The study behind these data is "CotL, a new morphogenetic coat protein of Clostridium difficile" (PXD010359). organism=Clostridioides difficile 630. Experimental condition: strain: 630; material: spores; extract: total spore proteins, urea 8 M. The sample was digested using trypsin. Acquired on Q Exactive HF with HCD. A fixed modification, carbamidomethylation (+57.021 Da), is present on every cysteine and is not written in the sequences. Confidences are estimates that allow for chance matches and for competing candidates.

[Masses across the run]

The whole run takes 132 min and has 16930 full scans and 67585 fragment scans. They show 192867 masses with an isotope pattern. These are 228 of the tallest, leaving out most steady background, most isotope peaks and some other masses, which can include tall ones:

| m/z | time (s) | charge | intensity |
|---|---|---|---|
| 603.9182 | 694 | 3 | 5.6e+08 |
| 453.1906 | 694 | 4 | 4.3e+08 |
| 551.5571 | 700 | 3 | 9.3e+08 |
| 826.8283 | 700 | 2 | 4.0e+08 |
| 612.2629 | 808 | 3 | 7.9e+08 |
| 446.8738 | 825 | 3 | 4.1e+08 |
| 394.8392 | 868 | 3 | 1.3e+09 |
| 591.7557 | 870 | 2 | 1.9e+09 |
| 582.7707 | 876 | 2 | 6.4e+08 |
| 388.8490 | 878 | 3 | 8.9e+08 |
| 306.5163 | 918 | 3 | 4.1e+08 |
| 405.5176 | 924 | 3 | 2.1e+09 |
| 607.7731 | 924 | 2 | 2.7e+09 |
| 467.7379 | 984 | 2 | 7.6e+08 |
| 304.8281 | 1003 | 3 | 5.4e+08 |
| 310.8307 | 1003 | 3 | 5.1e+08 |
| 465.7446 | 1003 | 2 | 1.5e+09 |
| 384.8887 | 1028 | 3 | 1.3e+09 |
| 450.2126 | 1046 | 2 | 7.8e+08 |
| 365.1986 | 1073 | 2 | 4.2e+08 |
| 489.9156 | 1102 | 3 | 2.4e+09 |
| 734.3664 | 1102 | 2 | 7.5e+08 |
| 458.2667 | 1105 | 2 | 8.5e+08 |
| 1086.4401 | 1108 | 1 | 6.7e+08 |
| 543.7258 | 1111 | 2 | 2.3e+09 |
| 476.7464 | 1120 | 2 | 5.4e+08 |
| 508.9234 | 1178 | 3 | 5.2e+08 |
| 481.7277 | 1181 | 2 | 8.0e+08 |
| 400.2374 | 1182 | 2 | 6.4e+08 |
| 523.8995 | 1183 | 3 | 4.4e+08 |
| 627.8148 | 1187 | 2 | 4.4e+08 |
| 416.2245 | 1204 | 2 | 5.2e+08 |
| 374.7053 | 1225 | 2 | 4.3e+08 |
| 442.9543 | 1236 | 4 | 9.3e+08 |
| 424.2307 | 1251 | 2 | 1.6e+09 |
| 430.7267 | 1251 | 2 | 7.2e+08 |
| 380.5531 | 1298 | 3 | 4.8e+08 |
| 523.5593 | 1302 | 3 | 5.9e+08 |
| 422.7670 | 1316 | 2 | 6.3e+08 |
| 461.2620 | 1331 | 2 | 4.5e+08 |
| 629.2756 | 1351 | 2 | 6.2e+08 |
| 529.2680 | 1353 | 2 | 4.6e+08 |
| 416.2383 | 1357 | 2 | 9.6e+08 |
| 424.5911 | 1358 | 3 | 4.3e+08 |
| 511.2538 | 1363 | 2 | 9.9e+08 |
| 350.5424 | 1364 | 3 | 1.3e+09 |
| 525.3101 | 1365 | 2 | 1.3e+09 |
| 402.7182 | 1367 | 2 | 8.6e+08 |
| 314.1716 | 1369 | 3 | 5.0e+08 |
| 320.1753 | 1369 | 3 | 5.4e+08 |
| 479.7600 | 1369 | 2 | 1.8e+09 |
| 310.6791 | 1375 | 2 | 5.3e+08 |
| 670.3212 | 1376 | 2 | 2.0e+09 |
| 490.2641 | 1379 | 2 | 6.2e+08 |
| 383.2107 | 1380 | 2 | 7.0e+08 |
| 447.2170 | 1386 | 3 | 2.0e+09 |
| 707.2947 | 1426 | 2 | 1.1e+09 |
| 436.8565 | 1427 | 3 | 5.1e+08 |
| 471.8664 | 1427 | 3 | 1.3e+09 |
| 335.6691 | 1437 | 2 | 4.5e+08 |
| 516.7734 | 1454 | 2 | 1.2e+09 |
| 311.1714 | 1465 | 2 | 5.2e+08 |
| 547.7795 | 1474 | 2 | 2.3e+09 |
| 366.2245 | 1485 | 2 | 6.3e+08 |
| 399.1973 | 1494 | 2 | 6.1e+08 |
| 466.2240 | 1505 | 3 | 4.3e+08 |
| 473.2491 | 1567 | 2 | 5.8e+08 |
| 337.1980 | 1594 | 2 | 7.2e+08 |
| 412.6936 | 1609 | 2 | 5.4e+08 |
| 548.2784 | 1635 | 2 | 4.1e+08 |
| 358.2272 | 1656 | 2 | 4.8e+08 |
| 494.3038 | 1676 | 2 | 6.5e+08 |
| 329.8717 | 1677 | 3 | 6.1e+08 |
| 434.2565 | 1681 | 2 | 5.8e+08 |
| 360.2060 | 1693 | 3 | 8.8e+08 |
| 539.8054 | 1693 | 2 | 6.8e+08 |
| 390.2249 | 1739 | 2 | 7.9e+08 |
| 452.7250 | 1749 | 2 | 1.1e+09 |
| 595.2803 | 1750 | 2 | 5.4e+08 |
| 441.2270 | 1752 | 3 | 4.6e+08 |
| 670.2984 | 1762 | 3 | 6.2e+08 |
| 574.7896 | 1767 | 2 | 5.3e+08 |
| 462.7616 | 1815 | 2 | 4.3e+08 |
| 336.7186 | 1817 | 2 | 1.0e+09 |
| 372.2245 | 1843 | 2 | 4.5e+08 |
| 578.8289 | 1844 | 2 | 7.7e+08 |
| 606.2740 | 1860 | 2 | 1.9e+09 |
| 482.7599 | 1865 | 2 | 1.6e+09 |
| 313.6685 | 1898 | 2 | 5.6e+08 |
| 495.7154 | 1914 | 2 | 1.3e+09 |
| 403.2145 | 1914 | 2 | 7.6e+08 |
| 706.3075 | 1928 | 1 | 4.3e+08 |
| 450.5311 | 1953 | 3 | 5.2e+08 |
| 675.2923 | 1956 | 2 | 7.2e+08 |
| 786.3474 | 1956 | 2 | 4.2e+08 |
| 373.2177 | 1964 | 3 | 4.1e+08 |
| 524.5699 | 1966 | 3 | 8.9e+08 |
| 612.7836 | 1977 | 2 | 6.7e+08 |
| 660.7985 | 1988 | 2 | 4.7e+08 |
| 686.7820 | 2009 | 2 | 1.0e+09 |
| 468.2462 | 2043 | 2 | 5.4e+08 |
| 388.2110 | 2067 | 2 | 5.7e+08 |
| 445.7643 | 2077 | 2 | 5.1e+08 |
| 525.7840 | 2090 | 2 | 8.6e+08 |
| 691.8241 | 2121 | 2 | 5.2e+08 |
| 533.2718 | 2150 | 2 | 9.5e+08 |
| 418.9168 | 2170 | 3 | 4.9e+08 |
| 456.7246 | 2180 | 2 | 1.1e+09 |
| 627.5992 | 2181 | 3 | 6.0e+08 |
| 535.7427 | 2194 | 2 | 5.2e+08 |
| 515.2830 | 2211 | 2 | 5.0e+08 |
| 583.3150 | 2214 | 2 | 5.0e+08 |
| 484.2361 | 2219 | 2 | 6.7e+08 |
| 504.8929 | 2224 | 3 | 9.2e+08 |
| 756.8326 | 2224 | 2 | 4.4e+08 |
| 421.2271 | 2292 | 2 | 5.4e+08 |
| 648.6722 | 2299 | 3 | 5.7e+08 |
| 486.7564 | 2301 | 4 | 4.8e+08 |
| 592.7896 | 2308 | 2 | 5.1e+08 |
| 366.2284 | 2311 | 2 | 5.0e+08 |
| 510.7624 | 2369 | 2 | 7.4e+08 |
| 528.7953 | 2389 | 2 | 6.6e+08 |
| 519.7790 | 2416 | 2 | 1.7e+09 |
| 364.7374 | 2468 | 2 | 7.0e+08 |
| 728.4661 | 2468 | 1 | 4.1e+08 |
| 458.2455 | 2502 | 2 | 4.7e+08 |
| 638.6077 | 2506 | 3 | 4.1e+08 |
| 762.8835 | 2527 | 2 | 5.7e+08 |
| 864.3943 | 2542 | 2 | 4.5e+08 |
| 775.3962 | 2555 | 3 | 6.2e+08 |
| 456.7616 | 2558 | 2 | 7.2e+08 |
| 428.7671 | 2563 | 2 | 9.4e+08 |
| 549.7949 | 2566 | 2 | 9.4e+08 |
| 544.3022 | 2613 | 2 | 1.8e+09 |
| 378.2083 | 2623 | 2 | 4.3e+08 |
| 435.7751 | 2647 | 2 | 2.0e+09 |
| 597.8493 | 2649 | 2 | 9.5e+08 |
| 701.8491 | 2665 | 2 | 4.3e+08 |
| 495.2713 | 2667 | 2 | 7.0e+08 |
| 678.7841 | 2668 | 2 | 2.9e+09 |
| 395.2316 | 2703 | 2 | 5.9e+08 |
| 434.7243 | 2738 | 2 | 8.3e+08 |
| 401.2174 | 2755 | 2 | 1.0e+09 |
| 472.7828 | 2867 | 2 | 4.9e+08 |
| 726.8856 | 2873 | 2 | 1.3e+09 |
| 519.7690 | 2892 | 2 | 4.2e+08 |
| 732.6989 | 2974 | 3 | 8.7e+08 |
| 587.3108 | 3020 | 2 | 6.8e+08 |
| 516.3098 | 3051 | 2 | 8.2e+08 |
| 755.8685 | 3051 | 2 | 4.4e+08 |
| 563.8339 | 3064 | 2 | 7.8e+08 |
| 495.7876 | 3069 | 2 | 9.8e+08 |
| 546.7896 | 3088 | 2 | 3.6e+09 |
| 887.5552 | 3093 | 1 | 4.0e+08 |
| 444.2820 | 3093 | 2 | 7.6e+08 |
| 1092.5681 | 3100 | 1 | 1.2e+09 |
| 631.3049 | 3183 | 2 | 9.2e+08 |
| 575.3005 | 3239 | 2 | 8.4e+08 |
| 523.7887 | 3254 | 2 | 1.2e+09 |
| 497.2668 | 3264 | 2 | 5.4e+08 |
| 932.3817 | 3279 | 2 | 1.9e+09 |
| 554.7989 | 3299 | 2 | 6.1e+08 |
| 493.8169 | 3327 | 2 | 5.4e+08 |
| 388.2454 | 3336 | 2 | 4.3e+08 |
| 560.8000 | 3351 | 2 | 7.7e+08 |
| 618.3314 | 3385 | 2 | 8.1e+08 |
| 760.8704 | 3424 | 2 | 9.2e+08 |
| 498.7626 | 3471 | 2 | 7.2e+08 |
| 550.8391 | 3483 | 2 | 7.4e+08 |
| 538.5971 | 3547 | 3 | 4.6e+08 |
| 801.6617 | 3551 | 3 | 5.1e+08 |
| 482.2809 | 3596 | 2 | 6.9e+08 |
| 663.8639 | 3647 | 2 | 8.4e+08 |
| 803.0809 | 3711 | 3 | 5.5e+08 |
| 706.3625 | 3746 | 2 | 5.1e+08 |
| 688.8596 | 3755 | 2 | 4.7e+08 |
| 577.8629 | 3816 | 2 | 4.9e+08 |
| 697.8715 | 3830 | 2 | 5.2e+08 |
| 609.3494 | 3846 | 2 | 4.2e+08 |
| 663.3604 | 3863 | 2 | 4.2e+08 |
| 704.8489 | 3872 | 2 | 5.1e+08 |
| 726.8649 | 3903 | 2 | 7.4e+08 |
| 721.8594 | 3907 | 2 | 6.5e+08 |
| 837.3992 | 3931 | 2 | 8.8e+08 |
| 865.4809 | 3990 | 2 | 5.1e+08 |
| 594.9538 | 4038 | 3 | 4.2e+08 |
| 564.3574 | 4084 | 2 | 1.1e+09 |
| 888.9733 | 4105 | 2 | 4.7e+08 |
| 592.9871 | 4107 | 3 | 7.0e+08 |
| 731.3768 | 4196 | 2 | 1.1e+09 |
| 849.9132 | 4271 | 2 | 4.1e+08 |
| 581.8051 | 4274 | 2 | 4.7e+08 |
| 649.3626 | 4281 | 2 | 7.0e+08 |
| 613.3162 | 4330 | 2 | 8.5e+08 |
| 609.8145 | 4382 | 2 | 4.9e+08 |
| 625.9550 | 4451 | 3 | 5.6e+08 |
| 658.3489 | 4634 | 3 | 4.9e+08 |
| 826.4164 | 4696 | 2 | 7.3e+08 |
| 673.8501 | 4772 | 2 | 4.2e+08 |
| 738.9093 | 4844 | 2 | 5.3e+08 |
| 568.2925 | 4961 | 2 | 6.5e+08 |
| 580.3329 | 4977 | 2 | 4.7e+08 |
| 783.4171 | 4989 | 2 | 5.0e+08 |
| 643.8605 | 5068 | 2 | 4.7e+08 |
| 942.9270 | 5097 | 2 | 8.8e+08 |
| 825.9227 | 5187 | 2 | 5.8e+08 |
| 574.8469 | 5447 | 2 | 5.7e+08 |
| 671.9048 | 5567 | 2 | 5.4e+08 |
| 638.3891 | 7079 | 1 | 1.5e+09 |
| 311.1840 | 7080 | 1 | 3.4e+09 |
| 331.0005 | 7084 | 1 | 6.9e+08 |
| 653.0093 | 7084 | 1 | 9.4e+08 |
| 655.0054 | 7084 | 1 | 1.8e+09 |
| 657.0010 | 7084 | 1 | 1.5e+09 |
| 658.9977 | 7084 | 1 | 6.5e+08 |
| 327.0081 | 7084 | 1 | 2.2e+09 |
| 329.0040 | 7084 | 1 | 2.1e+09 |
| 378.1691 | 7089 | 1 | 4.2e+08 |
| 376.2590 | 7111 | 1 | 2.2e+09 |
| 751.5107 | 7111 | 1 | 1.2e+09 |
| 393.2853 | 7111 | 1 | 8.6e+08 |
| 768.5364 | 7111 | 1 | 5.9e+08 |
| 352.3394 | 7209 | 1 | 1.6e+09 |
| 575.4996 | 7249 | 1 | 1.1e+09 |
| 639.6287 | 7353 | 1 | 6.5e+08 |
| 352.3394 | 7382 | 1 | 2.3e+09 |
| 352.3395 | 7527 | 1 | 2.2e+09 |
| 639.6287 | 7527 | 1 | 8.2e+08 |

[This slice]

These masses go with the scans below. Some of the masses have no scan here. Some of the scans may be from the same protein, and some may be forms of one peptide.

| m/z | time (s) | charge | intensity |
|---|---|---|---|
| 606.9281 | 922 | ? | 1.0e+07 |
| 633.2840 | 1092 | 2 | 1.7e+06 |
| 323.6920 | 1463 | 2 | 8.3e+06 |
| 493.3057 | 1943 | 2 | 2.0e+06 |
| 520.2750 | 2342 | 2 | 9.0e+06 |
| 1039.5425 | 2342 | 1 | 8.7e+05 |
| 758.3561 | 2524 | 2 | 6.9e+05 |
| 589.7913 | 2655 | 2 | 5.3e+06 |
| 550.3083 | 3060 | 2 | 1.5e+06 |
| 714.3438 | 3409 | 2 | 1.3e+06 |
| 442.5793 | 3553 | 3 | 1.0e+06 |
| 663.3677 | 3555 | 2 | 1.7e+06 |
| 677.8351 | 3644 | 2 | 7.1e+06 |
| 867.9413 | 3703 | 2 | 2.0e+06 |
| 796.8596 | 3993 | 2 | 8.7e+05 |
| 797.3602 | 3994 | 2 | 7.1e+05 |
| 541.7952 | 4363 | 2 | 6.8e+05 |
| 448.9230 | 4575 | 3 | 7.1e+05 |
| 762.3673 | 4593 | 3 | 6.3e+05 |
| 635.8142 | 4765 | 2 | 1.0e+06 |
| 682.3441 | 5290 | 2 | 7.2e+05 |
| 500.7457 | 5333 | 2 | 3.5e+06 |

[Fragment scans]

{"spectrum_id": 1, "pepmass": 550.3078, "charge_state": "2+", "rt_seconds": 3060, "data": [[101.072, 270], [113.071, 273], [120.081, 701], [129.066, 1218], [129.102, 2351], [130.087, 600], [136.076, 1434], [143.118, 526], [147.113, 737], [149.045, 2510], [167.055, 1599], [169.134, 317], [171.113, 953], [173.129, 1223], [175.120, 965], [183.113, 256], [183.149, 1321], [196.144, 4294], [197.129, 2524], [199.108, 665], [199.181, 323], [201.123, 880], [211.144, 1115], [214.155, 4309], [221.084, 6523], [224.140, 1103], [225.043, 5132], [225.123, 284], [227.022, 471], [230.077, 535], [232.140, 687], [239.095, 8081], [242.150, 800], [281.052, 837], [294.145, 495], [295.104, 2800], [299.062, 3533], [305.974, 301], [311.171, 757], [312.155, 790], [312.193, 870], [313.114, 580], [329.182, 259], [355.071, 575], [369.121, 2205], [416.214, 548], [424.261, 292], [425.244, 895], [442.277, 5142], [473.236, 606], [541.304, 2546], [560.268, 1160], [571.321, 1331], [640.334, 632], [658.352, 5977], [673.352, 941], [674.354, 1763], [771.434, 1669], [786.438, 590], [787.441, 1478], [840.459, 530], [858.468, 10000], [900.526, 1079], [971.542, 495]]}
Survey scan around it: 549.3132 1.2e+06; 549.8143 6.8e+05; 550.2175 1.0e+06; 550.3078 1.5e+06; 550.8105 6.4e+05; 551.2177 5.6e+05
Peak assignments:
y1 +R 175.120
y2 +G 232.140
y4 +PI 442.277
y5 +E 571.321
y7 +LS 771.434
y8 +S 858.468
y9 +I 971.542
b2 +QI 242.150
b3 +S 329.182
y8-H2O 840.459
b2-H2O 224.140
b2-NH3 225.123
b3-H2O 311.171
b3-NH3 312.155
b4-H2O 424.261
b4-NH3 425.244
b6-H2O 640.334
a1 101.072
a2 214.155
prec-H2O^2 541.304
Top hit: QISLSEPIGR
Probability correct: 0.99
Probably mixed in: TPLIISGPGDK (2+, m/z 549.31): y1 147.113, b2 199.108, b3 312.193, y4 416.214, y5 473.236, y6 560.268, y7 673.352, y8 786.438

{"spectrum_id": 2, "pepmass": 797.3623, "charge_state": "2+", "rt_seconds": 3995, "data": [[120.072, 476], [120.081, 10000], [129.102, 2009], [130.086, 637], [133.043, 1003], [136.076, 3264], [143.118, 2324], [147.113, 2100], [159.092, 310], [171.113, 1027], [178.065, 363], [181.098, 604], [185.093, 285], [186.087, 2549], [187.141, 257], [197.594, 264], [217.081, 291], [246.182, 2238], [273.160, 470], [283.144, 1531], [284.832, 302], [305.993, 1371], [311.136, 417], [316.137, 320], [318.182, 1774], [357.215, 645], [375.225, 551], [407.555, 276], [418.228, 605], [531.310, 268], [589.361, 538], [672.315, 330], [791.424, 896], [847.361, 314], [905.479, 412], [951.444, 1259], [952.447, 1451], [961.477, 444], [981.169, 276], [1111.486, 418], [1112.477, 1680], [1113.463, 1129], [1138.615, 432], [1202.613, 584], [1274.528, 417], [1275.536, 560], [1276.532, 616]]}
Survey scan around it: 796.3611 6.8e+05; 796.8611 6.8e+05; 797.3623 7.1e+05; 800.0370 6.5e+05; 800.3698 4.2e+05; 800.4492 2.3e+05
Peak assignments:
y1 +K 147.113
y2 +V 246.182
y3 +E 375.225
y5 +TI 589.361
y7 +SD 791.424
y8 +C 951.444
y9 +C 1111.486
y10 +Y 1274.528
b2 +GL 171.113
b3 +F 318.182
y1-H2O 129.102
y1-NH3 130.086
y3-H2O 357.215
a2 143.118
internal DT 217.081
imm. F 120.081
imm. C(cam) 133.043
imm. Y 136.076
y8 M+1 952.447
y10 M+1 1275.536
y10 M+2 1276.532
Top hit: GLFYCCSDTIEVK with an M+2 precursor
Probability correct: 0.99

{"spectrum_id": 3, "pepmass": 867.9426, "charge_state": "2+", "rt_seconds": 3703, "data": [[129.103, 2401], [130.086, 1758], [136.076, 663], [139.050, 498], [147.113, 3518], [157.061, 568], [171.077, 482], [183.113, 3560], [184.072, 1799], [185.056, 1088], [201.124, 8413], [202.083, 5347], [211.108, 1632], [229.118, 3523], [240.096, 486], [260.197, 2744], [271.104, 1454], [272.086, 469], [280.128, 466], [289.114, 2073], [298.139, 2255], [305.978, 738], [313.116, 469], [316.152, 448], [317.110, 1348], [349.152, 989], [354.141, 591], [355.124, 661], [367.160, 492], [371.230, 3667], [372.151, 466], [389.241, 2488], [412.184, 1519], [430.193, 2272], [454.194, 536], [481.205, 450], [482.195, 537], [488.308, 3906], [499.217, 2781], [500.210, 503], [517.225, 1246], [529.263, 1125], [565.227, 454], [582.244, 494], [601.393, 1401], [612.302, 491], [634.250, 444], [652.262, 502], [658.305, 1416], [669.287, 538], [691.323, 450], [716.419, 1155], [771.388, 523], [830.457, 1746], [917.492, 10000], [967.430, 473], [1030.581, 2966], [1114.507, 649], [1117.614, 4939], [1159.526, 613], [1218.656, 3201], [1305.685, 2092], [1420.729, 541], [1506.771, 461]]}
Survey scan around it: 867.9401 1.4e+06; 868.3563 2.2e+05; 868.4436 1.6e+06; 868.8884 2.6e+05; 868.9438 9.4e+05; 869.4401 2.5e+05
Peak assignments:
y1 +K 147.113
y2 +I 260.197
y3 +E 389.241
y4 +V 488.308
y5 +I 601.393
y6 +D 716.419
y7 +N 830.457
y8 +S 917.492
y9 +I 1030.581
y10 +S 1117.614
y11 +T 1218.656
y12 +S 1305.685
y14 +SN 1506.771
b2 +EV 229.118
b3 +S 316.152
b4 +N 430.193
b5 +S 517.225
y1-H2O 129.103
y1-NH3 130.086
y3-H2O 371.230
b2-H2O 211.108
b3-H2O 298.139
b4-H2O 412.184
b5-H2O 499.217
a2 201.124
internal SN-H2O 184.072
internal SN 202.083
internal SNS-H2O 271.104
internal SNS 289.114
internal SND 317.110
Top hit: EVSNSTSISNDIVEIK
Probability correct: 0.99

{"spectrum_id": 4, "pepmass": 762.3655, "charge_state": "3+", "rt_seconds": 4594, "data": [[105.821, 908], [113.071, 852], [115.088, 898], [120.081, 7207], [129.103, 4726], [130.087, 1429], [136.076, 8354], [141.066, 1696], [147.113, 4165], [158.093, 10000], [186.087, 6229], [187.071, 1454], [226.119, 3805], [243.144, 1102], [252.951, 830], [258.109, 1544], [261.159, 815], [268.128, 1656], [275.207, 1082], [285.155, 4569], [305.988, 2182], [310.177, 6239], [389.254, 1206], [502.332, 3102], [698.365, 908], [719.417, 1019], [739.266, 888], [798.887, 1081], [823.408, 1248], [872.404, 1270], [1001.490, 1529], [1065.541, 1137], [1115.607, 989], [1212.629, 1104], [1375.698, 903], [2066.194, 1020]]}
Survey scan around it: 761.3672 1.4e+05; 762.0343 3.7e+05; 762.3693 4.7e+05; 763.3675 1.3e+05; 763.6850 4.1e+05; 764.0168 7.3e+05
Peak assignments:
y1 +K 147.113
y2 +Y 310.177
y10 1212.629
y11 +Y 1375.698
b2 +NA 186.087
b3 +V 285.155
y1-H2O 129.103
y1-NH3 130.087
b3-NH3 268.128
a2 158.093
internal GE 187.071
internal NK 243.144
internal GEA 258.109
imm. F 120.081
imm. Y 136.076
Top hit: NAVGEAFGYYFNKDGEIVYK with an M+1 precursor
Probability correct: 0.50
Alternative assignments: NAVGEAFGYYFN(deam)KDGEIVYK [0.35]

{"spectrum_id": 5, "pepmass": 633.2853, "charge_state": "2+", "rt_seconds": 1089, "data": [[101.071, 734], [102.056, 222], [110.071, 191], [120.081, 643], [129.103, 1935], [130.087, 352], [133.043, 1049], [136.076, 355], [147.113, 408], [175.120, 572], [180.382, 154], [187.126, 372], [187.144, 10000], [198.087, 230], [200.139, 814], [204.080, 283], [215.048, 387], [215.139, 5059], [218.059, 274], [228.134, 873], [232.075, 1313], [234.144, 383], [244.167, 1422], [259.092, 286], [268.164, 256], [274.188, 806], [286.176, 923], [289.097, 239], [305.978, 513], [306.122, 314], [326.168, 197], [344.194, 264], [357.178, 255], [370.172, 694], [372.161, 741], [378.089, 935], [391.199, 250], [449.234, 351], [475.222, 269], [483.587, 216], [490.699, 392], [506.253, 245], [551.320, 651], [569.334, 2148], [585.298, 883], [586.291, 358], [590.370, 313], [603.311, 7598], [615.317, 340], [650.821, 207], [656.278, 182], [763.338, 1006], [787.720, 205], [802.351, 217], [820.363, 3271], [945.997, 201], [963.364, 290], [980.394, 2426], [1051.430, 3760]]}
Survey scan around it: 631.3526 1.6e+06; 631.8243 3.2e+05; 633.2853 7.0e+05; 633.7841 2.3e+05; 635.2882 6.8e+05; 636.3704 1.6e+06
Peak assignments:
y1 +K 147.113
y2 +S 234.144
y4 +SQ 449.234
y5 +G 506.253
y6 +P 603.311
y7 +C 763.338
y8 +G 820.363
y9 +C 980.394
y9^2 490.699
y10 +A 1051.430
b2 +TL 215.139
b3 +A 286.176
y1-H2O 129.103
y1-NH3 130.087
y3-H2O 344.194
y6-H2O 585.298
y8-H2O 802.351
y9-NH3 963.364
b3-H2O 268.164
a2 187.144
internal AC-CO 204.080
internal CG 218.059
internal AC 232.075
internal ACG 289.097
internal PGSQ 370.172
internal CGC 378.089
imm. Q 101.071
imm. C(cam) 133.043
Top hit: TLACGCPGSQSK
Probability correct: 0.99

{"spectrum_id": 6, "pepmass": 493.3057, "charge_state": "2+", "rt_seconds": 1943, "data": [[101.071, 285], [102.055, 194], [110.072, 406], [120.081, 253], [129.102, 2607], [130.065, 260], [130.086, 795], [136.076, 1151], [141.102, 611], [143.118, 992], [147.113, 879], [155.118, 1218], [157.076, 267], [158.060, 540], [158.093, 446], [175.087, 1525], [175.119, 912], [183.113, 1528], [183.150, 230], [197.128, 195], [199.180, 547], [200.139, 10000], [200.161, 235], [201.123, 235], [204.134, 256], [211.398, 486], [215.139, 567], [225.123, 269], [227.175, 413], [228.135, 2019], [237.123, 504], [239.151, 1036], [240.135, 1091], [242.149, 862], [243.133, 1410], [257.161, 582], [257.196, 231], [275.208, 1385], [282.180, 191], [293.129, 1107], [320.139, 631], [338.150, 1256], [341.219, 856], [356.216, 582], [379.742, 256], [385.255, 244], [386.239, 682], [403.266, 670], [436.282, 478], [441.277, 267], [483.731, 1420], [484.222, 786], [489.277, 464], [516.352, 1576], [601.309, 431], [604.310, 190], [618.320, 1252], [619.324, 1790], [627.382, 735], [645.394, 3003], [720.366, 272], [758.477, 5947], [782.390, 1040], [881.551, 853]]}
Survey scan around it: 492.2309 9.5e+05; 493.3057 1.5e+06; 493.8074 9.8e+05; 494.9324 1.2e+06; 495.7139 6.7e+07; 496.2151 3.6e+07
Peak assignments:
y1 +K 147.113
y2 +K 275.208
y3 +Q 403.266
y4 +I 516.352
y5 +E 645.394
y6 +L 758.477
y6^2 379.742
y7^2 +L 436.282
b2 +NL 228.135
b3 +L 341.219
y1-H2O 129.102
y1-NH3 130.086
y2-H2O 257.196
y3-H2O 385.255
y3-NH3 386.239
y5-H2O 627.382
a2 200.139
internal LL-CO 199.180
internal LE-CO 215.139
internal LE-H2O 225.123
internal LL 227.175
internal IQ 242.149
internal LE 243.133
internal QK 257.161
internal LLE 356.216
imm. Q 101.071
imm. E 102.055
Top hit: NLLEIQKK
Probability correct: 0.99

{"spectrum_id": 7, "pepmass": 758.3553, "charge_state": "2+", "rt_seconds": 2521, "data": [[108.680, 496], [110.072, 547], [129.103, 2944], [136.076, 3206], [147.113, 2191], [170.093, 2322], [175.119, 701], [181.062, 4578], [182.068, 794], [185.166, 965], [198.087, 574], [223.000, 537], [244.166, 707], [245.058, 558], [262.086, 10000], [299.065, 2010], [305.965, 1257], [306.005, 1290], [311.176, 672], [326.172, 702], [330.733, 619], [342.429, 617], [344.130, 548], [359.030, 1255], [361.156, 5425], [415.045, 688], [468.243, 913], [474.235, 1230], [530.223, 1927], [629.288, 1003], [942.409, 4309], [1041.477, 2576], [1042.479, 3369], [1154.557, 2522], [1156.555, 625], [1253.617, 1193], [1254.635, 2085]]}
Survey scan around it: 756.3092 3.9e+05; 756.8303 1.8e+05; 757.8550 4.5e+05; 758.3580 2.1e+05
Peak assignments:
y1 +K 147.113
y4 +SAY 468.243
y8 942.409
y9 +V 1041.477
y10 +L 1154.557
y11 +V 1253.617
b2 +NM(ox) 262.086
b3 +V 361.156
b4 +L 474.235
y1-H2O 129.103
b2-CH4SO 198.087
b2-NH3 245.058
b3-NH3 344.130
imm. Y 136.076
y9 M+1 1042.479
Top hit: NM(ox)VLVTDEESAYK with an M+1 precursor
Probability correct: 0.99

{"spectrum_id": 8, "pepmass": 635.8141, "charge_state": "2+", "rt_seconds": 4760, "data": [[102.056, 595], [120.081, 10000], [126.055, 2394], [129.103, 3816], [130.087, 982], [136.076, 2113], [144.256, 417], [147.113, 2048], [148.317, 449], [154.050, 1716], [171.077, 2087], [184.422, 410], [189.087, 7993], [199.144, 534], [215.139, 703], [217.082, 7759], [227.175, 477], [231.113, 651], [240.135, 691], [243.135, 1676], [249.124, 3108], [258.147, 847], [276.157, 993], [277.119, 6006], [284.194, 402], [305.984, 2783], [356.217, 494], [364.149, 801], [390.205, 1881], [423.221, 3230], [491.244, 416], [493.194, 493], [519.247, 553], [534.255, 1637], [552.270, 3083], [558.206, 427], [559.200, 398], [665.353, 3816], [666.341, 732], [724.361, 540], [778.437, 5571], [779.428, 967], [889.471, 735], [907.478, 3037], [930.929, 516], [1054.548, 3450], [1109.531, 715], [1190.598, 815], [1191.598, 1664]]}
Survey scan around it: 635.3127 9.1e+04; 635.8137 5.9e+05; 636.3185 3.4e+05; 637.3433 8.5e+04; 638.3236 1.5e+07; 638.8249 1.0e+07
Peak assignments:
y1 +K 147.113
y2 +E 276.157
y3 +F 423.221
y4 +E 552.270
y5 +L 665.353
y6 +I 778.437
y7 +E 907.478
y8 +F 1054.548
b2 +SE 217.082
b3 +F 364.149
b4 +E 493.194
y1-H2O 129.103
y1-NH3 130.087
y2-H2O 258.147
y4-H2O 534.255
y7-H2O 889.471
a2 189.087
internal EI-CO 215.139
internal IL 227.175
internal EI 243.135
internal EF-CO 249.124
internal EF 277.119
internal EIL 356.217
internal FEI 390.205
internal EFEI 519.247
imm. E 102.056
imm. F 120.081
Top hit: SEFEILEFEK
Probability correct: 0.99

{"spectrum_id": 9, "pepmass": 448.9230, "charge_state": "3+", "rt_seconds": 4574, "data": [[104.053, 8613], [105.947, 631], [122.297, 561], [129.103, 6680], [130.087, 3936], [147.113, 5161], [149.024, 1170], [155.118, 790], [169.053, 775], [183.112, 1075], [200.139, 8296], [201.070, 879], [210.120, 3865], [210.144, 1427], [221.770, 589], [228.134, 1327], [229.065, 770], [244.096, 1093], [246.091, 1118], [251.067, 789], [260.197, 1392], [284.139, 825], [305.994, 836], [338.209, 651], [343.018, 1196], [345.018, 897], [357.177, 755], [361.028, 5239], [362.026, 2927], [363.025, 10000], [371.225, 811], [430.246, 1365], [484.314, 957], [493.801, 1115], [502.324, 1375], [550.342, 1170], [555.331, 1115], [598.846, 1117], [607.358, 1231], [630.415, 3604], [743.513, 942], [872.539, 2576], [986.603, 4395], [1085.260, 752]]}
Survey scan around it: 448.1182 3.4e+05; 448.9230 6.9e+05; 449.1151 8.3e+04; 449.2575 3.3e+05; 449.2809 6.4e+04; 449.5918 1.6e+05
Peak assignments:
y1 +K 147.113
y2 +L 260.197
y4 +EL 502.324
y5 +K 630.415
y6 +I 743.513
y7 +E 872.539
y8 +N 986.603
y8^2 493.801
y9^2 +I 550.342
y10^2 +N 607.358
b2 +MN 246.091
y1-H2O 129.103
y1-NH3 130.087
y4-H2O 484.314
y10-NH3^2 598.846
b2-NH3 229.065
internal NI-CO 200.139
internal NI 228.134
internal INE 357.177
imm. M 104.053
Top hit: MNINEIKELLK
Probability correct: 0.99

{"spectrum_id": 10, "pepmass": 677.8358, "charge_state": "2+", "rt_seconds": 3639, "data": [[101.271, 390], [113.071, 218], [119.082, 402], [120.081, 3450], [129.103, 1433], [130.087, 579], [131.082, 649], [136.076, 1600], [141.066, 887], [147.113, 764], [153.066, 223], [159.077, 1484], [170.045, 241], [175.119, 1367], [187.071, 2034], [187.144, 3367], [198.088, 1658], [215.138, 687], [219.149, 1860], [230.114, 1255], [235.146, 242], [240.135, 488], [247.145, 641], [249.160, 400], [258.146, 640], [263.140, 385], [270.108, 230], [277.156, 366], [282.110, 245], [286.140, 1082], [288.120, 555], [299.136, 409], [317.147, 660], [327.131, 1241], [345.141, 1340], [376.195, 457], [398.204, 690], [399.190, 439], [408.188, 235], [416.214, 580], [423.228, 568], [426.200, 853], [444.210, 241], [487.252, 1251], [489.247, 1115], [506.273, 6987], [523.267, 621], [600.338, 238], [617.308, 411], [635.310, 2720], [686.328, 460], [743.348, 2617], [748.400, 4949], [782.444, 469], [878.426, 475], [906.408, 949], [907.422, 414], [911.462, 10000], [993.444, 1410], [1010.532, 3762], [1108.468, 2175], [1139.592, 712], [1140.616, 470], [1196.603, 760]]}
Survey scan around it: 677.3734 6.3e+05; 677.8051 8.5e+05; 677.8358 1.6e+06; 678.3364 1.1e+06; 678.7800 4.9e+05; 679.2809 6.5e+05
Peak assignments:
y1 +R 175.119
y4 +PSF 506.273
y5 +E 635.310
y6 +L 748.400
y7 +Y 911.462
y8 +V 1010.532
y10 +GE 1196.603
b2 +GT 159.077
b4 +GE 345.141
b5 +V 444.210
y4-NH3 489.247
y5-H2O 617.308
b2-H2O 141.066
b3-H2O 198.088
b4-H2O 327.131
b5-H2O 426.200
a2 131.082
a4 317.147
a5 416.214
internal GE 187.071
internal VY-CO 235.146
internal YL-CO 249.160
internal VY 263.140
internal TGE-H2O 270.108
internal YL 277.156
internal GEV 286.140
internal TGE 288.120
imm. F 120.081
imm. Y 136.076
Top hit: GTGEVYLEPSFR
Probability correct: 0.99
Probably mixed in: VFDSYGYFGSGR (2+, m/z 677.81): b2 247.145, y4 376.195, y5 523.267, y6 686.328, y7 743.348, y8 906.408, y9 993.444, y10 1108.468

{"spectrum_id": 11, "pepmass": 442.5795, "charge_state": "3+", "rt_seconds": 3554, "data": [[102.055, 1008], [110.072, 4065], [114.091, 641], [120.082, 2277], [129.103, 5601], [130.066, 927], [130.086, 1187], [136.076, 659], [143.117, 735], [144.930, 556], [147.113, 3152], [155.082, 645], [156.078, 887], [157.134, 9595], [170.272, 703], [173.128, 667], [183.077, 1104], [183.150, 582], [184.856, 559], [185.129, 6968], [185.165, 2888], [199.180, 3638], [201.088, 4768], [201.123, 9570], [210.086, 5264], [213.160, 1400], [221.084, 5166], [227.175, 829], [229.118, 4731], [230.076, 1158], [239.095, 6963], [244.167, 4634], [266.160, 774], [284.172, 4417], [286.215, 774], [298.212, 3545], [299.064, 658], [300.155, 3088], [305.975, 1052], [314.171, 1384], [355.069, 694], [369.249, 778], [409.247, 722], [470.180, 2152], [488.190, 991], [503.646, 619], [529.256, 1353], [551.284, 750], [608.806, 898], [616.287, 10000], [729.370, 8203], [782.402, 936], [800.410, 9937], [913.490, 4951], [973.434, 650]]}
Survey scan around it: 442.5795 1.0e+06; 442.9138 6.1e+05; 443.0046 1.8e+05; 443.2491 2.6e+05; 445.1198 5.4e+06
Peak assignments:
y1 +K 147.113
y2 +H 284.172
y4 +NM 529.256
y5 +S 616.287
y6 +I 729.370
y7 +A 800.410
y8 +L 913.490
b2 +VE 229.118
b3 +A 300.155
y1-H2O 129.103
y1-NH3 130.086
y2-H2O 266.160
y7-H2O 782.402
a2 201.123
internal AL-CO 157.134
internal EA-H2O 183.077
internal AL 185.129
internal LL-CO 199.180
internal EA 201.088
internal LL 227.175
internal ALL 298.212
internal EAL 314.171
internal ALLA 369.249
internal SNMH 470.180
imm. E 102.055
imm. H 110.072
Top hit: VEALLAISNMHK
Probability correct: 0.99

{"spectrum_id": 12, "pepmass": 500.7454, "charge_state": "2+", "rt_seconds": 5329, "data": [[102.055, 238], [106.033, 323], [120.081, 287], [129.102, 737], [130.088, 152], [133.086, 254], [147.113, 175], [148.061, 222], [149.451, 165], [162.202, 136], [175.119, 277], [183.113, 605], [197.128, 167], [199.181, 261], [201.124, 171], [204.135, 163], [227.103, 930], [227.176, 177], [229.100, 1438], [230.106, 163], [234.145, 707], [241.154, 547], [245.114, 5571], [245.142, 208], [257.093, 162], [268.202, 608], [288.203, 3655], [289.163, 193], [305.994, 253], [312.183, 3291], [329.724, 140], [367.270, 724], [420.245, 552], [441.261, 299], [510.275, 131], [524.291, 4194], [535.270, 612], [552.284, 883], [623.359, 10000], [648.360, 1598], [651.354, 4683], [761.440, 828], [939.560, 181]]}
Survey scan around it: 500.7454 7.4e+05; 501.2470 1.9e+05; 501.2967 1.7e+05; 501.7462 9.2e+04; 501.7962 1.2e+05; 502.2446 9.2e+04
Peak assignments: none made
Top hit: none found

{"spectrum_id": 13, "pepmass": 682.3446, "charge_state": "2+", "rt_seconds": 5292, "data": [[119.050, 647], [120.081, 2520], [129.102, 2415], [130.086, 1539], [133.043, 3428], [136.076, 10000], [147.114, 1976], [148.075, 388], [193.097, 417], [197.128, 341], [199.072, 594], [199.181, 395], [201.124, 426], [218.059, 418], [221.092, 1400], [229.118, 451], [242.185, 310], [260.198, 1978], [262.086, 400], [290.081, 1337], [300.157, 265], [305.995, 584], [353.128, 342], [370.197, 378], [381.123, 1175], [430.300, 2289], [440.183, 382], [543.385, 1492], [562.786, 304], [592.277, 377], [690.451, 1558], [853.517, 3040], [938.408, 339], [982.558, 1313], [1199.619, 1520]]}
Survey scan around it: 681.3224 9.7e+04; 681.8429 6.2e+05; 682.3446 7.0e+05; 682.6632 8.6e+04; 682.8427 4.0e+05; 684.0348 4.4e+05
Peak assignments:
y1 +K 147.114
y2 +L 260.198
y4 +GI 430.300
y5 +L 543.385
y6 +F 690.451
y7 +Y 853.517
y8 +E 982.558
y10 +GC 1199.619
b2 +YG 221.092
b3 +C 381.123
y1-H2O 129.102
y1-NH3 130.086
y2-H2O 242.185
y9-H2O^2 562.786
a2 193.097
a3 353.128
internal GC 218.059
internal CE-CO 262.086
internal CE 290.081
internal EYF 440.183
imm. F 120.081
imm. C(cam) 133.043
imm. Y 136.076
Top hit: YGCEYFLGILK with an M+1 precursor
Probability correct: 0.99

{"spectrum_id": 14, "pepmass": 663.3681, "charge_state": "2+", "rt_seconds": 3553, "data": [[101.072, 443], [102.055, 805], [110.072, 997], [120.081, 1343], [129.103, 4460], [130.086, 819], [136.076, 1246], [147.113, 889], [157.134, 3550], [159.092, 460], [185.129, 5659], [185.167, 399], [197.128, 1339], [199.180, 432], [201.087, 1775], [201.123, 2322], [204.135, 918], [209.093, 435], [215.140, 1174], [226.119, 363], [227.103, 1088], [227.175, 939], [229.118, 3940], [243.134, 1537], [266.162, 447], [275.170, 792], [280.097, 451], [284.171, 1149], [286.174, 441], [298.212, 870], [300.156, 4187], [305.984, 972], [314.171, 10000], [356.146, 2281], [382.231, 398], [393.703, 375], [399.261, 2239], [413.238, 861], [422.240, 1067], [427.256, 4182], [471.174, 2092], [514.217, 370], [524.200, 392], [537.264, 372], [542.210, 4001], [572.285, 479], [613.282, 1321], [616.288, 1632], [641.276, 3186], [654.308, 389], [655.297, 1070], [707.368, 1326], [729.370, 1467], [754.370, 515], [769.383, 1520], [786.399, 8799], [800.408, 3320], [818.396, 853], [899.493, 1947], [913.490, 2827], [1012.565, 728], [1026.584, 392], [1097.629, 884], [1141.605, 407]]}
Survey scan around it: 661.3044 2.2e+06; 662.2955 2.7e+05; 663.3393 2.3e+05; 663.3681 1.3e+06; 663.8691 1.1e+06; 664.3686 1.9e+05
Same neutral mass as scan 11, at another charge and at about the same time. Shared peaks include scan 11's b2, b3, y1, y2, y5, y6, y7 and y8.
Peak assignments:
y1 +K 147.113
y2 +H 284.171
y5 +SNM 616.288
y6 +I 729.370
y7 +A 800.408
y8 +L 913.490
y9 +L 1026.584
y10 +A 1097.629
b2 +VE 229.118
b3 +A 300.156
b4 +L 413.238
y1-H2O 129.103
y1-NH3 130.086
y2-H2O 266.162
a2 201.123
internal ALL 298.212
internal EAL 314.171
internal EALL 427.256
imm. E 102.055
imm. H 110.072
Top hit: VEALLAISNMHK
Probability correct: 0.99

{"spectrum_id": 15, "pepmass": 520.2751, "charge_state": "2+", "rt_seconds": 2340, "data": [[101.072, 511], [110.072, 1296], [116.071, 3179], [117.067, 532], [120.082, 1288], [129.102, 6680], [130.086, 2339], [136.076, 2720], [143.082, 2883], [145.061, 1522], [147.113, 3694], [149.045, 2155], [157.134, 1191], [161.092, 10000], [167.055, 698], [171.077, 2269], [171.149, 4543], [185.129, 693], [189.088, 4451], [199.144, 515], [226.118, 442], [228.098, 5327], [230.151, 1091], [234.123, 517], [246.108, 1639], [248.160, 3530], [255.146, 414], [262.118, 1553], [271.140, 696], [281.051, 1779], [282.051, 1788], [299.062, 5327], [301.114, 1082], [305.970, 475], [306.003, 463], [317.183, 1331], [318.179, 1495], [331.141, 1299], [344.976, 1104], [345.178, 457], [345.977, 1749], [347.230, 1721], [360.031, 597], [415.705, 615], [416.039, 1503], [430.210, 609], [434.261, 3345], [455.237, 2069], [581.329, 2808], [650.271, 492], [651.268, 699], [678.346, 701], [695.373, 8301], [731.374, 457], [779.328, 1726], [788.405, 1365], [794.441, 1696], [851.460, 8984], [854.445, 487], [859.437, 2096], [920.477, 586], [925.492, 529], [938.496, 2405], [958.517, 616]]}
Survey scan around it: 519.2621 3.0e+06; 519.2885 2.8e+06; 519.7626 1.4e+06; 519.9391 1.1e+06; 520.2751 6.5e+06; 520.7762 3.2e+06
Peak assignments:
y1 +K 147.113
y2 +T 248.160
y3 +V 347.230
y4 +S 434.261
y5 +F 581.329
y6 +N 695.373
y7 +V 794.441
y8 +G 851.460
y9 +S 938.496
b2 +TS 189.088
b3 +G 246.108
b4 +V 345.178
y1-H2O 129.102
y1-NH3 130.086
y2-H2O 230.151
y6-NH3 678.346
y9-H2O 920.477
b2-H2O 171.077
b3-H2O 228.098
a2 161.092
a4 317.183
internal SG-CO 117.067
internal SG 145.061
internal NF-CO 234.123
internal NF 262.118
internal GVN 271.140
imm. F 120.082
Top hit: TSGVNFSVTK
Probability correct: 0.99

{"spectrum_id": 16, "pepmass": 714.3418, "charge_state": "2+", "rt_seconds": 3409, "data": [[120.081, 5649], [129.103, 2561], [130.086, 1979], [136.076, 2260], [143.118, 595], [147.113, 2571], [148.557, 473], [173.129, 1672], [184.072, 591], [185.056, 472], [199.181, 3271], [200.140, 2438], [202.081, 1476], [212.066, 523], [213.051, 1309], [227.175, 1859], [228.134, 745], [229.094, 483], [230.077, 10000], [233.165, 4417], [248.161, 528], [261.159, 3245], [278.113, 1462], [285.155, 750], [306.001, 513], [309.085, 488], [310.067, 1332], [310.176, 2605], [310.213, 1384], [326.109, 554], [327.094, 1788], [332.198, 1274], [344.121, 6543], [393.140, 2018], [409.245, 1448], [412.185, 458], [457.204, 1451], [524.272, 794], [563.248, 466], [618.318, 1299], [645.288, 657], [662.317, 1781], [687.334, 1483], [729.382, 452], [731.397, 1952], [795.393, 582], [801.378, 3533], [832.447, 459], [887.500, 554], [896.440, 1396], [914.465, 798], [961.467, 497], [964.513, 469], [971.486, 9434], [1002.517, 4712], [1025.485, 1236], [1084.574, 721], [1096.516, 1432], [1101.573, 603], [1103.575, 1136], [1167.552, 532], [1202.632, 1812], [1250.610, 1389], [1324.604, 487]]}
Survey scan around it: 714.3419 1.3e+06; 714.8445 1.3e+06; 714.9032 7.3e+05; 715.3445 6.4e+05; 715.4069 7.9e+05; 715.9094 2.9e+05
Peak assignments:
y1 +K 147.113
y2 +Y 310.176
y3 +V 409.245
y4 +D 524.272
y5 +Y 687.334
y6 +N 801.378
y7 +I 914.465
y8 +G 971.486
y9 +I 1084.574
b2 +ND 230.077
b3 +N 344.121
b4 +I 457.204
y1-H2O 129.103
y1-NH3 130.086
b2-H2O 212.066
b2-NH3 213.051
b3-H2O 326.109
b3-NH3 327.094
a2 202.081
internal NI-CO 200.140
internal NI 228.134
internal NY 278.113
internal NIG 285.155
internal NYD 393.140
imm. Y 136.076
Top hit: NDNIGINYDVYK
Probability correct: 0.99

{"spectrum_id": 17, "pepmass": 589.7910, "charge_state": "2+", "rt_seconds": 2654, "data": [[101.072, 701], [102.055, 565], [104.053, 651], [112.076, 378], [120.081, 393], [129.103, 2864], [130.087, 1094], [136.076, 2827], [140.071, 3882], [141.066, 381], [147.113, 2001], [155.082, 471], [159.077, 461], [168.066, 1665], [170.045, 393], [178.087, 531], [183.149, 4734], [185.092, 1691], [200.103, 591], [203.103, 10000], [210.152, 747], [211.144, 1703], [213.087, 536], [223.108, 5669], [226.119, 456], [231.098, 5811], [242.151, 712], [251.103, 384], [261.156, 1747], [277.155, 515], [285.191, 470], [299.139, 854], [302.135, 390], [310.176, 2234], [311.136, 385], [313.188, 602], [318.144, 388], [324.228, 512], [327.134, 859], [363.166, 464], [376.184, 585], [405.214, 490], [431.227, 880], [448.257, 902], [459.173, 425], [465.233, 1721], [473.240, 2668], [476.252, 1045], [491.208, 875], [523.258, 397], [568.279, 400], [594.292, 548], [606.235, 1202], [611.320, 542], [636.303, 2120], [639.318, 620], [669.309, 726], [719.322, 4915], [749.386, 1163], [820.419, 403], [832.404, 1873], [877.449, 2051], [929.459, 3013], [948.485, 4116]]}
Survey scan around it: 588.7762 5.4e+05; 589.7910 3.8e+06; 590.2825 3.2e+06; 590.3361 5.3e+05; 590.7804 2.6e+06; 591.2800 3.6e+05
Peak assignments:
y1 +K 147.113
y2 +Y 310.176
y3 +Y 473.240
y4 +Y 636.303
y5 +L 749.386
y6 +A 820.419
y7 +G 877.449
y8 +A 948.485
b2 +TE 231.098
b3 +A 302.135
y1-H2O 129.103
y1-NH3 130.087
b2-H2O 213.087
a2 203.103
internal AGA 200.103
internal GAL 242.151
internal AGAL 313.188
internal GALY 405.214
imm. E 102.055
imm. Y 136.076
Top hit: TEAGALYYYK
Probability correct: 0.99
Probably mixed in: SYPILDDDNK (2+, m/z 590.28): b2 251.103, y2 261.156, y3 376.184, y4 491.208, y5 606.235, y6 719.322, y7 832.404, y8 929.459

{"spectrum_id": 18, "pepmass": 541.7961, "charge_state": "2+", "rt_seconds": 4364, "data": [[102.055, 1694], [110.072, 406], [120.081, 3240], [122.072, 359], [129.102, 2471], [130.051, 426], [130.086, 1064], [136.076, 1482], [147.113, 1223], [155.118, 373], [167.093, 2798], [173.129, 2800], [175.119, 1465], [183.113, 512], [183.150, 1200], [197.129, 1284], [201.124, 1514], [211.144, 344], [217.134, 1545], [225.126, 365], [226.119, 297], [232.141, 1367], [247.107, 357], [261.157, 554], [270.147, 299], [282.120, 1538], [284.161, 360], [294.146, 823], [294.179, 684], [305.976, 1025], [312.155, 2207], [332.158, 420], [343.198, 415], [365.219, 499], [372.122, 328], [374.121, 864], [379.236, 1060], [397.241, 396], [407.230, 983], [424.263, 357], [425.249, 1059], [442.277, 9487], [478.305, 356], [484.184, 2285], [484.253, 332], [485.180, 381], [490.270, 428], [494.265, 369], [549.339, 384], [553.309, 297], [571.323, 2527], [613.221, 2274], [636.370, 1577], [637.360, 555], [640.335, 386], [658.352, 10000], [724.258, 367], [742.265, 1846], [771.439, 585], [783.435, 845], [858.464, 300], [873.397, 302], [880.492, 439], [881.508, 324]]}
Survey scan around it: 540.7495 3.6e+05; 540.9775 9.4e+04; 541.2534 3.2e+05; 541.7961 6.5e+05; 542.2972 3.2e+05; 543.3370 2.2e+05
Against scan 1, the neutral mass is about 17.02 Da lighter. Shared peaks include that scan's y1, y2, y4, y5, y7 and y8. Moved by the same mass: that scan's b2 to 225.126, b3 to 312.155.
Peak assignments:
y1 +R 175.119
y2 +G 232.141
y4 +PI 442.277
y5 +E 571.323
y6 +S 658.352
y7 +L 771.439
y8 +S 858.464
b2 +(pyro)-QI 225.126
b3 +S 312.155
y4-H2O 424.263
y4-NH3 425.249
y5-H2O 553.309
y6-H2O 640.335
b3-H2O 294.146
b4-H2O 407.230
b5-H2O 494.265
a2 197.129
a3 284.161
internal IS-CO 173.129
internal IS-H2O 183.113
internal PI-CO 183.150
internal IS 201.124
internal PI 211.144
imm. E 102.055
Top hit: (pyro)-QISLSEPIGR
Probability correct: 0.99

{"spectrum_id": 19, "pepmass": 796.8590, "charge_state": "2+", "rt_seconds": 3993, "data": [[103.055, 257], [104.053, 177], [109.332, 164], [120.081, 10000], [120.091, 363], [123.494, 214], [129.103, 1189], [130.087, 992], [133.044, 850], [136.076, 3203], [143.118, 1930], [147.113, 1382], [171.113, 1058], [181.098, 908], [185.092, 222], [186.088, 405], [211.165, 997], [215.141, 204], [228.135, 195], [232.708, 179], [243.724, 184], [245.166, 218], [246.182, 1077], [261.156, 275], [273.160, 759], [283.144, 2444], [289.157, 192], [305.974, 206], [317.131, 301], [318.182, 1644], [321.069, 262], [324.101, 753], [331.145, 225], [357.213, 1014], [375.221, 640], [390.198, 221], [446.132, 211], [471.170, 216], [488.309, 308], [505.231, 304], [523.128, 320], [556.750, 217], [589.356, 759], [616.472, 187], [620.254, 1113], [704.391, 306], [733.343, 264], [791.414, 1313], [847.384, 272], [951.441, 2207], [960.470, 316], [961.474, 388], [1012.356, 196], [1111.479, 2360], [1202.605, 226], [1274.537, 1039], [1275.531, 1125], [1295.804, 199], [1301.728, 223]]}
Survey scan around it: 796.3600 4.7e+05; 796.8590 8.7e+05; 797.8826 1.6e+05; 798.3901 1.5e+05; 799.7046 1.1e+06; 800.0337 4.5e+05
Peak assignments:
y1 +K 147.113
y2 +V 246.182
y3 +E 375.221
y4 +I 488.309
y5 +T 589.356
y6 +D 704.391
y7 +S 791.414
y8 +C 951.441
y9 +C 1111.479
y10 +Y 1274.537
b2 +GL 171.113
b3 +F 318.182
y1-H2O 129.103
y1-NH3 130.087
y3-H2O 357.213
a2 143.118
internal TI 215.141
internal CC 321.069
internal YC 324.101
internal FYC 471.170
internal CCSD 523.128
imm. F 120.081
imm. C(cam) 133.044
imm. Y 136.076
y10 M+1 1275.531
Top hit: GLFYCCSDTIEVK with an M+1 precursor
Probability correct: 0.99

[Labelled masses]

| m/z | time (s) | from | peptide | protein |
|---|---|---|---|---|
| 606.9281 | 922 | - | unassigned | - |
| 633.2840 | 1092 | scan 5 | TLACGCPGSQSK | Iron-sulfur binding protein (Q185V8) |
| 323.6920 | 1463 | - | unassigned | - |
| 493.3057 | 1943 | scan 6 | NLLEIQKK | cggR |
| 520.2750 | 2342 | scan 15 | TSGVNFSVTK | Transcriptional regulator, TRAP family (Q184Z7) |
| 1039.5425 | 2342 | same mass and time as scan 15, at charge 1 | TSGVNFSVTK | Transcriptional regulator, TRAP family (Q184Z7) |
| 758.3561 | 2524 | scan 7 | NM(ox)VLVTDEESAYK with an M+1 precursor | cggR |
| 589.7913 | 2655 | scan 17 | TEAGALYYYK | Transcriptional regulator, TRAP family (Q184Z7) |
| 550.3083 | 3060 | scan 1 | QISLSEPIGR | cggR |
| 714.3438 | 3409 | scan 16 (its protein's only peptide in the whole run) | NDNIGINYDVYK | glsA (rests on one peptide) |
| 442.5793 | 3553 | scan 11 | VEALLAISNMHK | cggR |
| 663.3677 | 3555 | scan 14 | VEALLAISNMHK | cggR |
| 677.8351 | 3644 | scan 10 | GTGEVYLEPSFR | Transcriptional regulator, TRAP family (Q184Z7) |
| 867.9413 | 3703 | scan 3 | EVSNSTSISNDIVEIK | Iron-sulfur binding protein (Q185V8) |
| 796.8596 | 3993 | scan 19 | GLFYCCSDTIEVK with an M+1 precursor | Transcriptional regulator, TRAP family (Q184Z7) |
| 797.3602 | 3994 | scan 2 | GLFYCCSDTIEVK with an M+2 precursor | Transcriptional regulator, TRAP family (Q184Z7) |
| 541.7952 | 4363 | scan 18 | (pyro)-QISLSEPIGR | cggR |
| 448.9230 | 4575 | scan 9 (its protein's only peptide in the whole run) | MNINEIKELLK | accB (rests on one peptide) |
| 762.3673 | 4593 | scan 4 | NAVGEAFGYYFNKDGEIVYK with an M+1 precursor (uncertain) | cggR |
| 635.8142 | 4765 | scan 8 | SEFEILEFEK | Transcriptional regulator, TRAP family (Q184Z7) |
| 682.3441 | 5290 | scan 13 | YGCEYFLGILK with an M+1 precursor | cggR |
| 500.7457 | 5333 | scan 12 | unassigned | - |

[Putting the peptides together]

- Scans 1, 4, 6, 7, 11, 13, 14 and 18: 6 peptides of Transcriptional regulator, SorC family (cggR, Q181U1). These scans cover residues 3-10, 28-37, 130-140, 265-284 and 311-335 of its 340 residues.
- Scans 2, 8, 10, 15, 17 and 19: 5 peptides of Transcriptional regulator, TRAP family (CD630_31580, Q184Z7). These scans cover residues 18-27, 64-73, 109-120, 137-149 and 210-219 of its 275 residues.
- Scans 3 and 5: 2 peptides of Iron-sulfur binding protein (CD630_21690, Q185V8). These scans cover residues 86-97 and 102-117 of its 241 residues.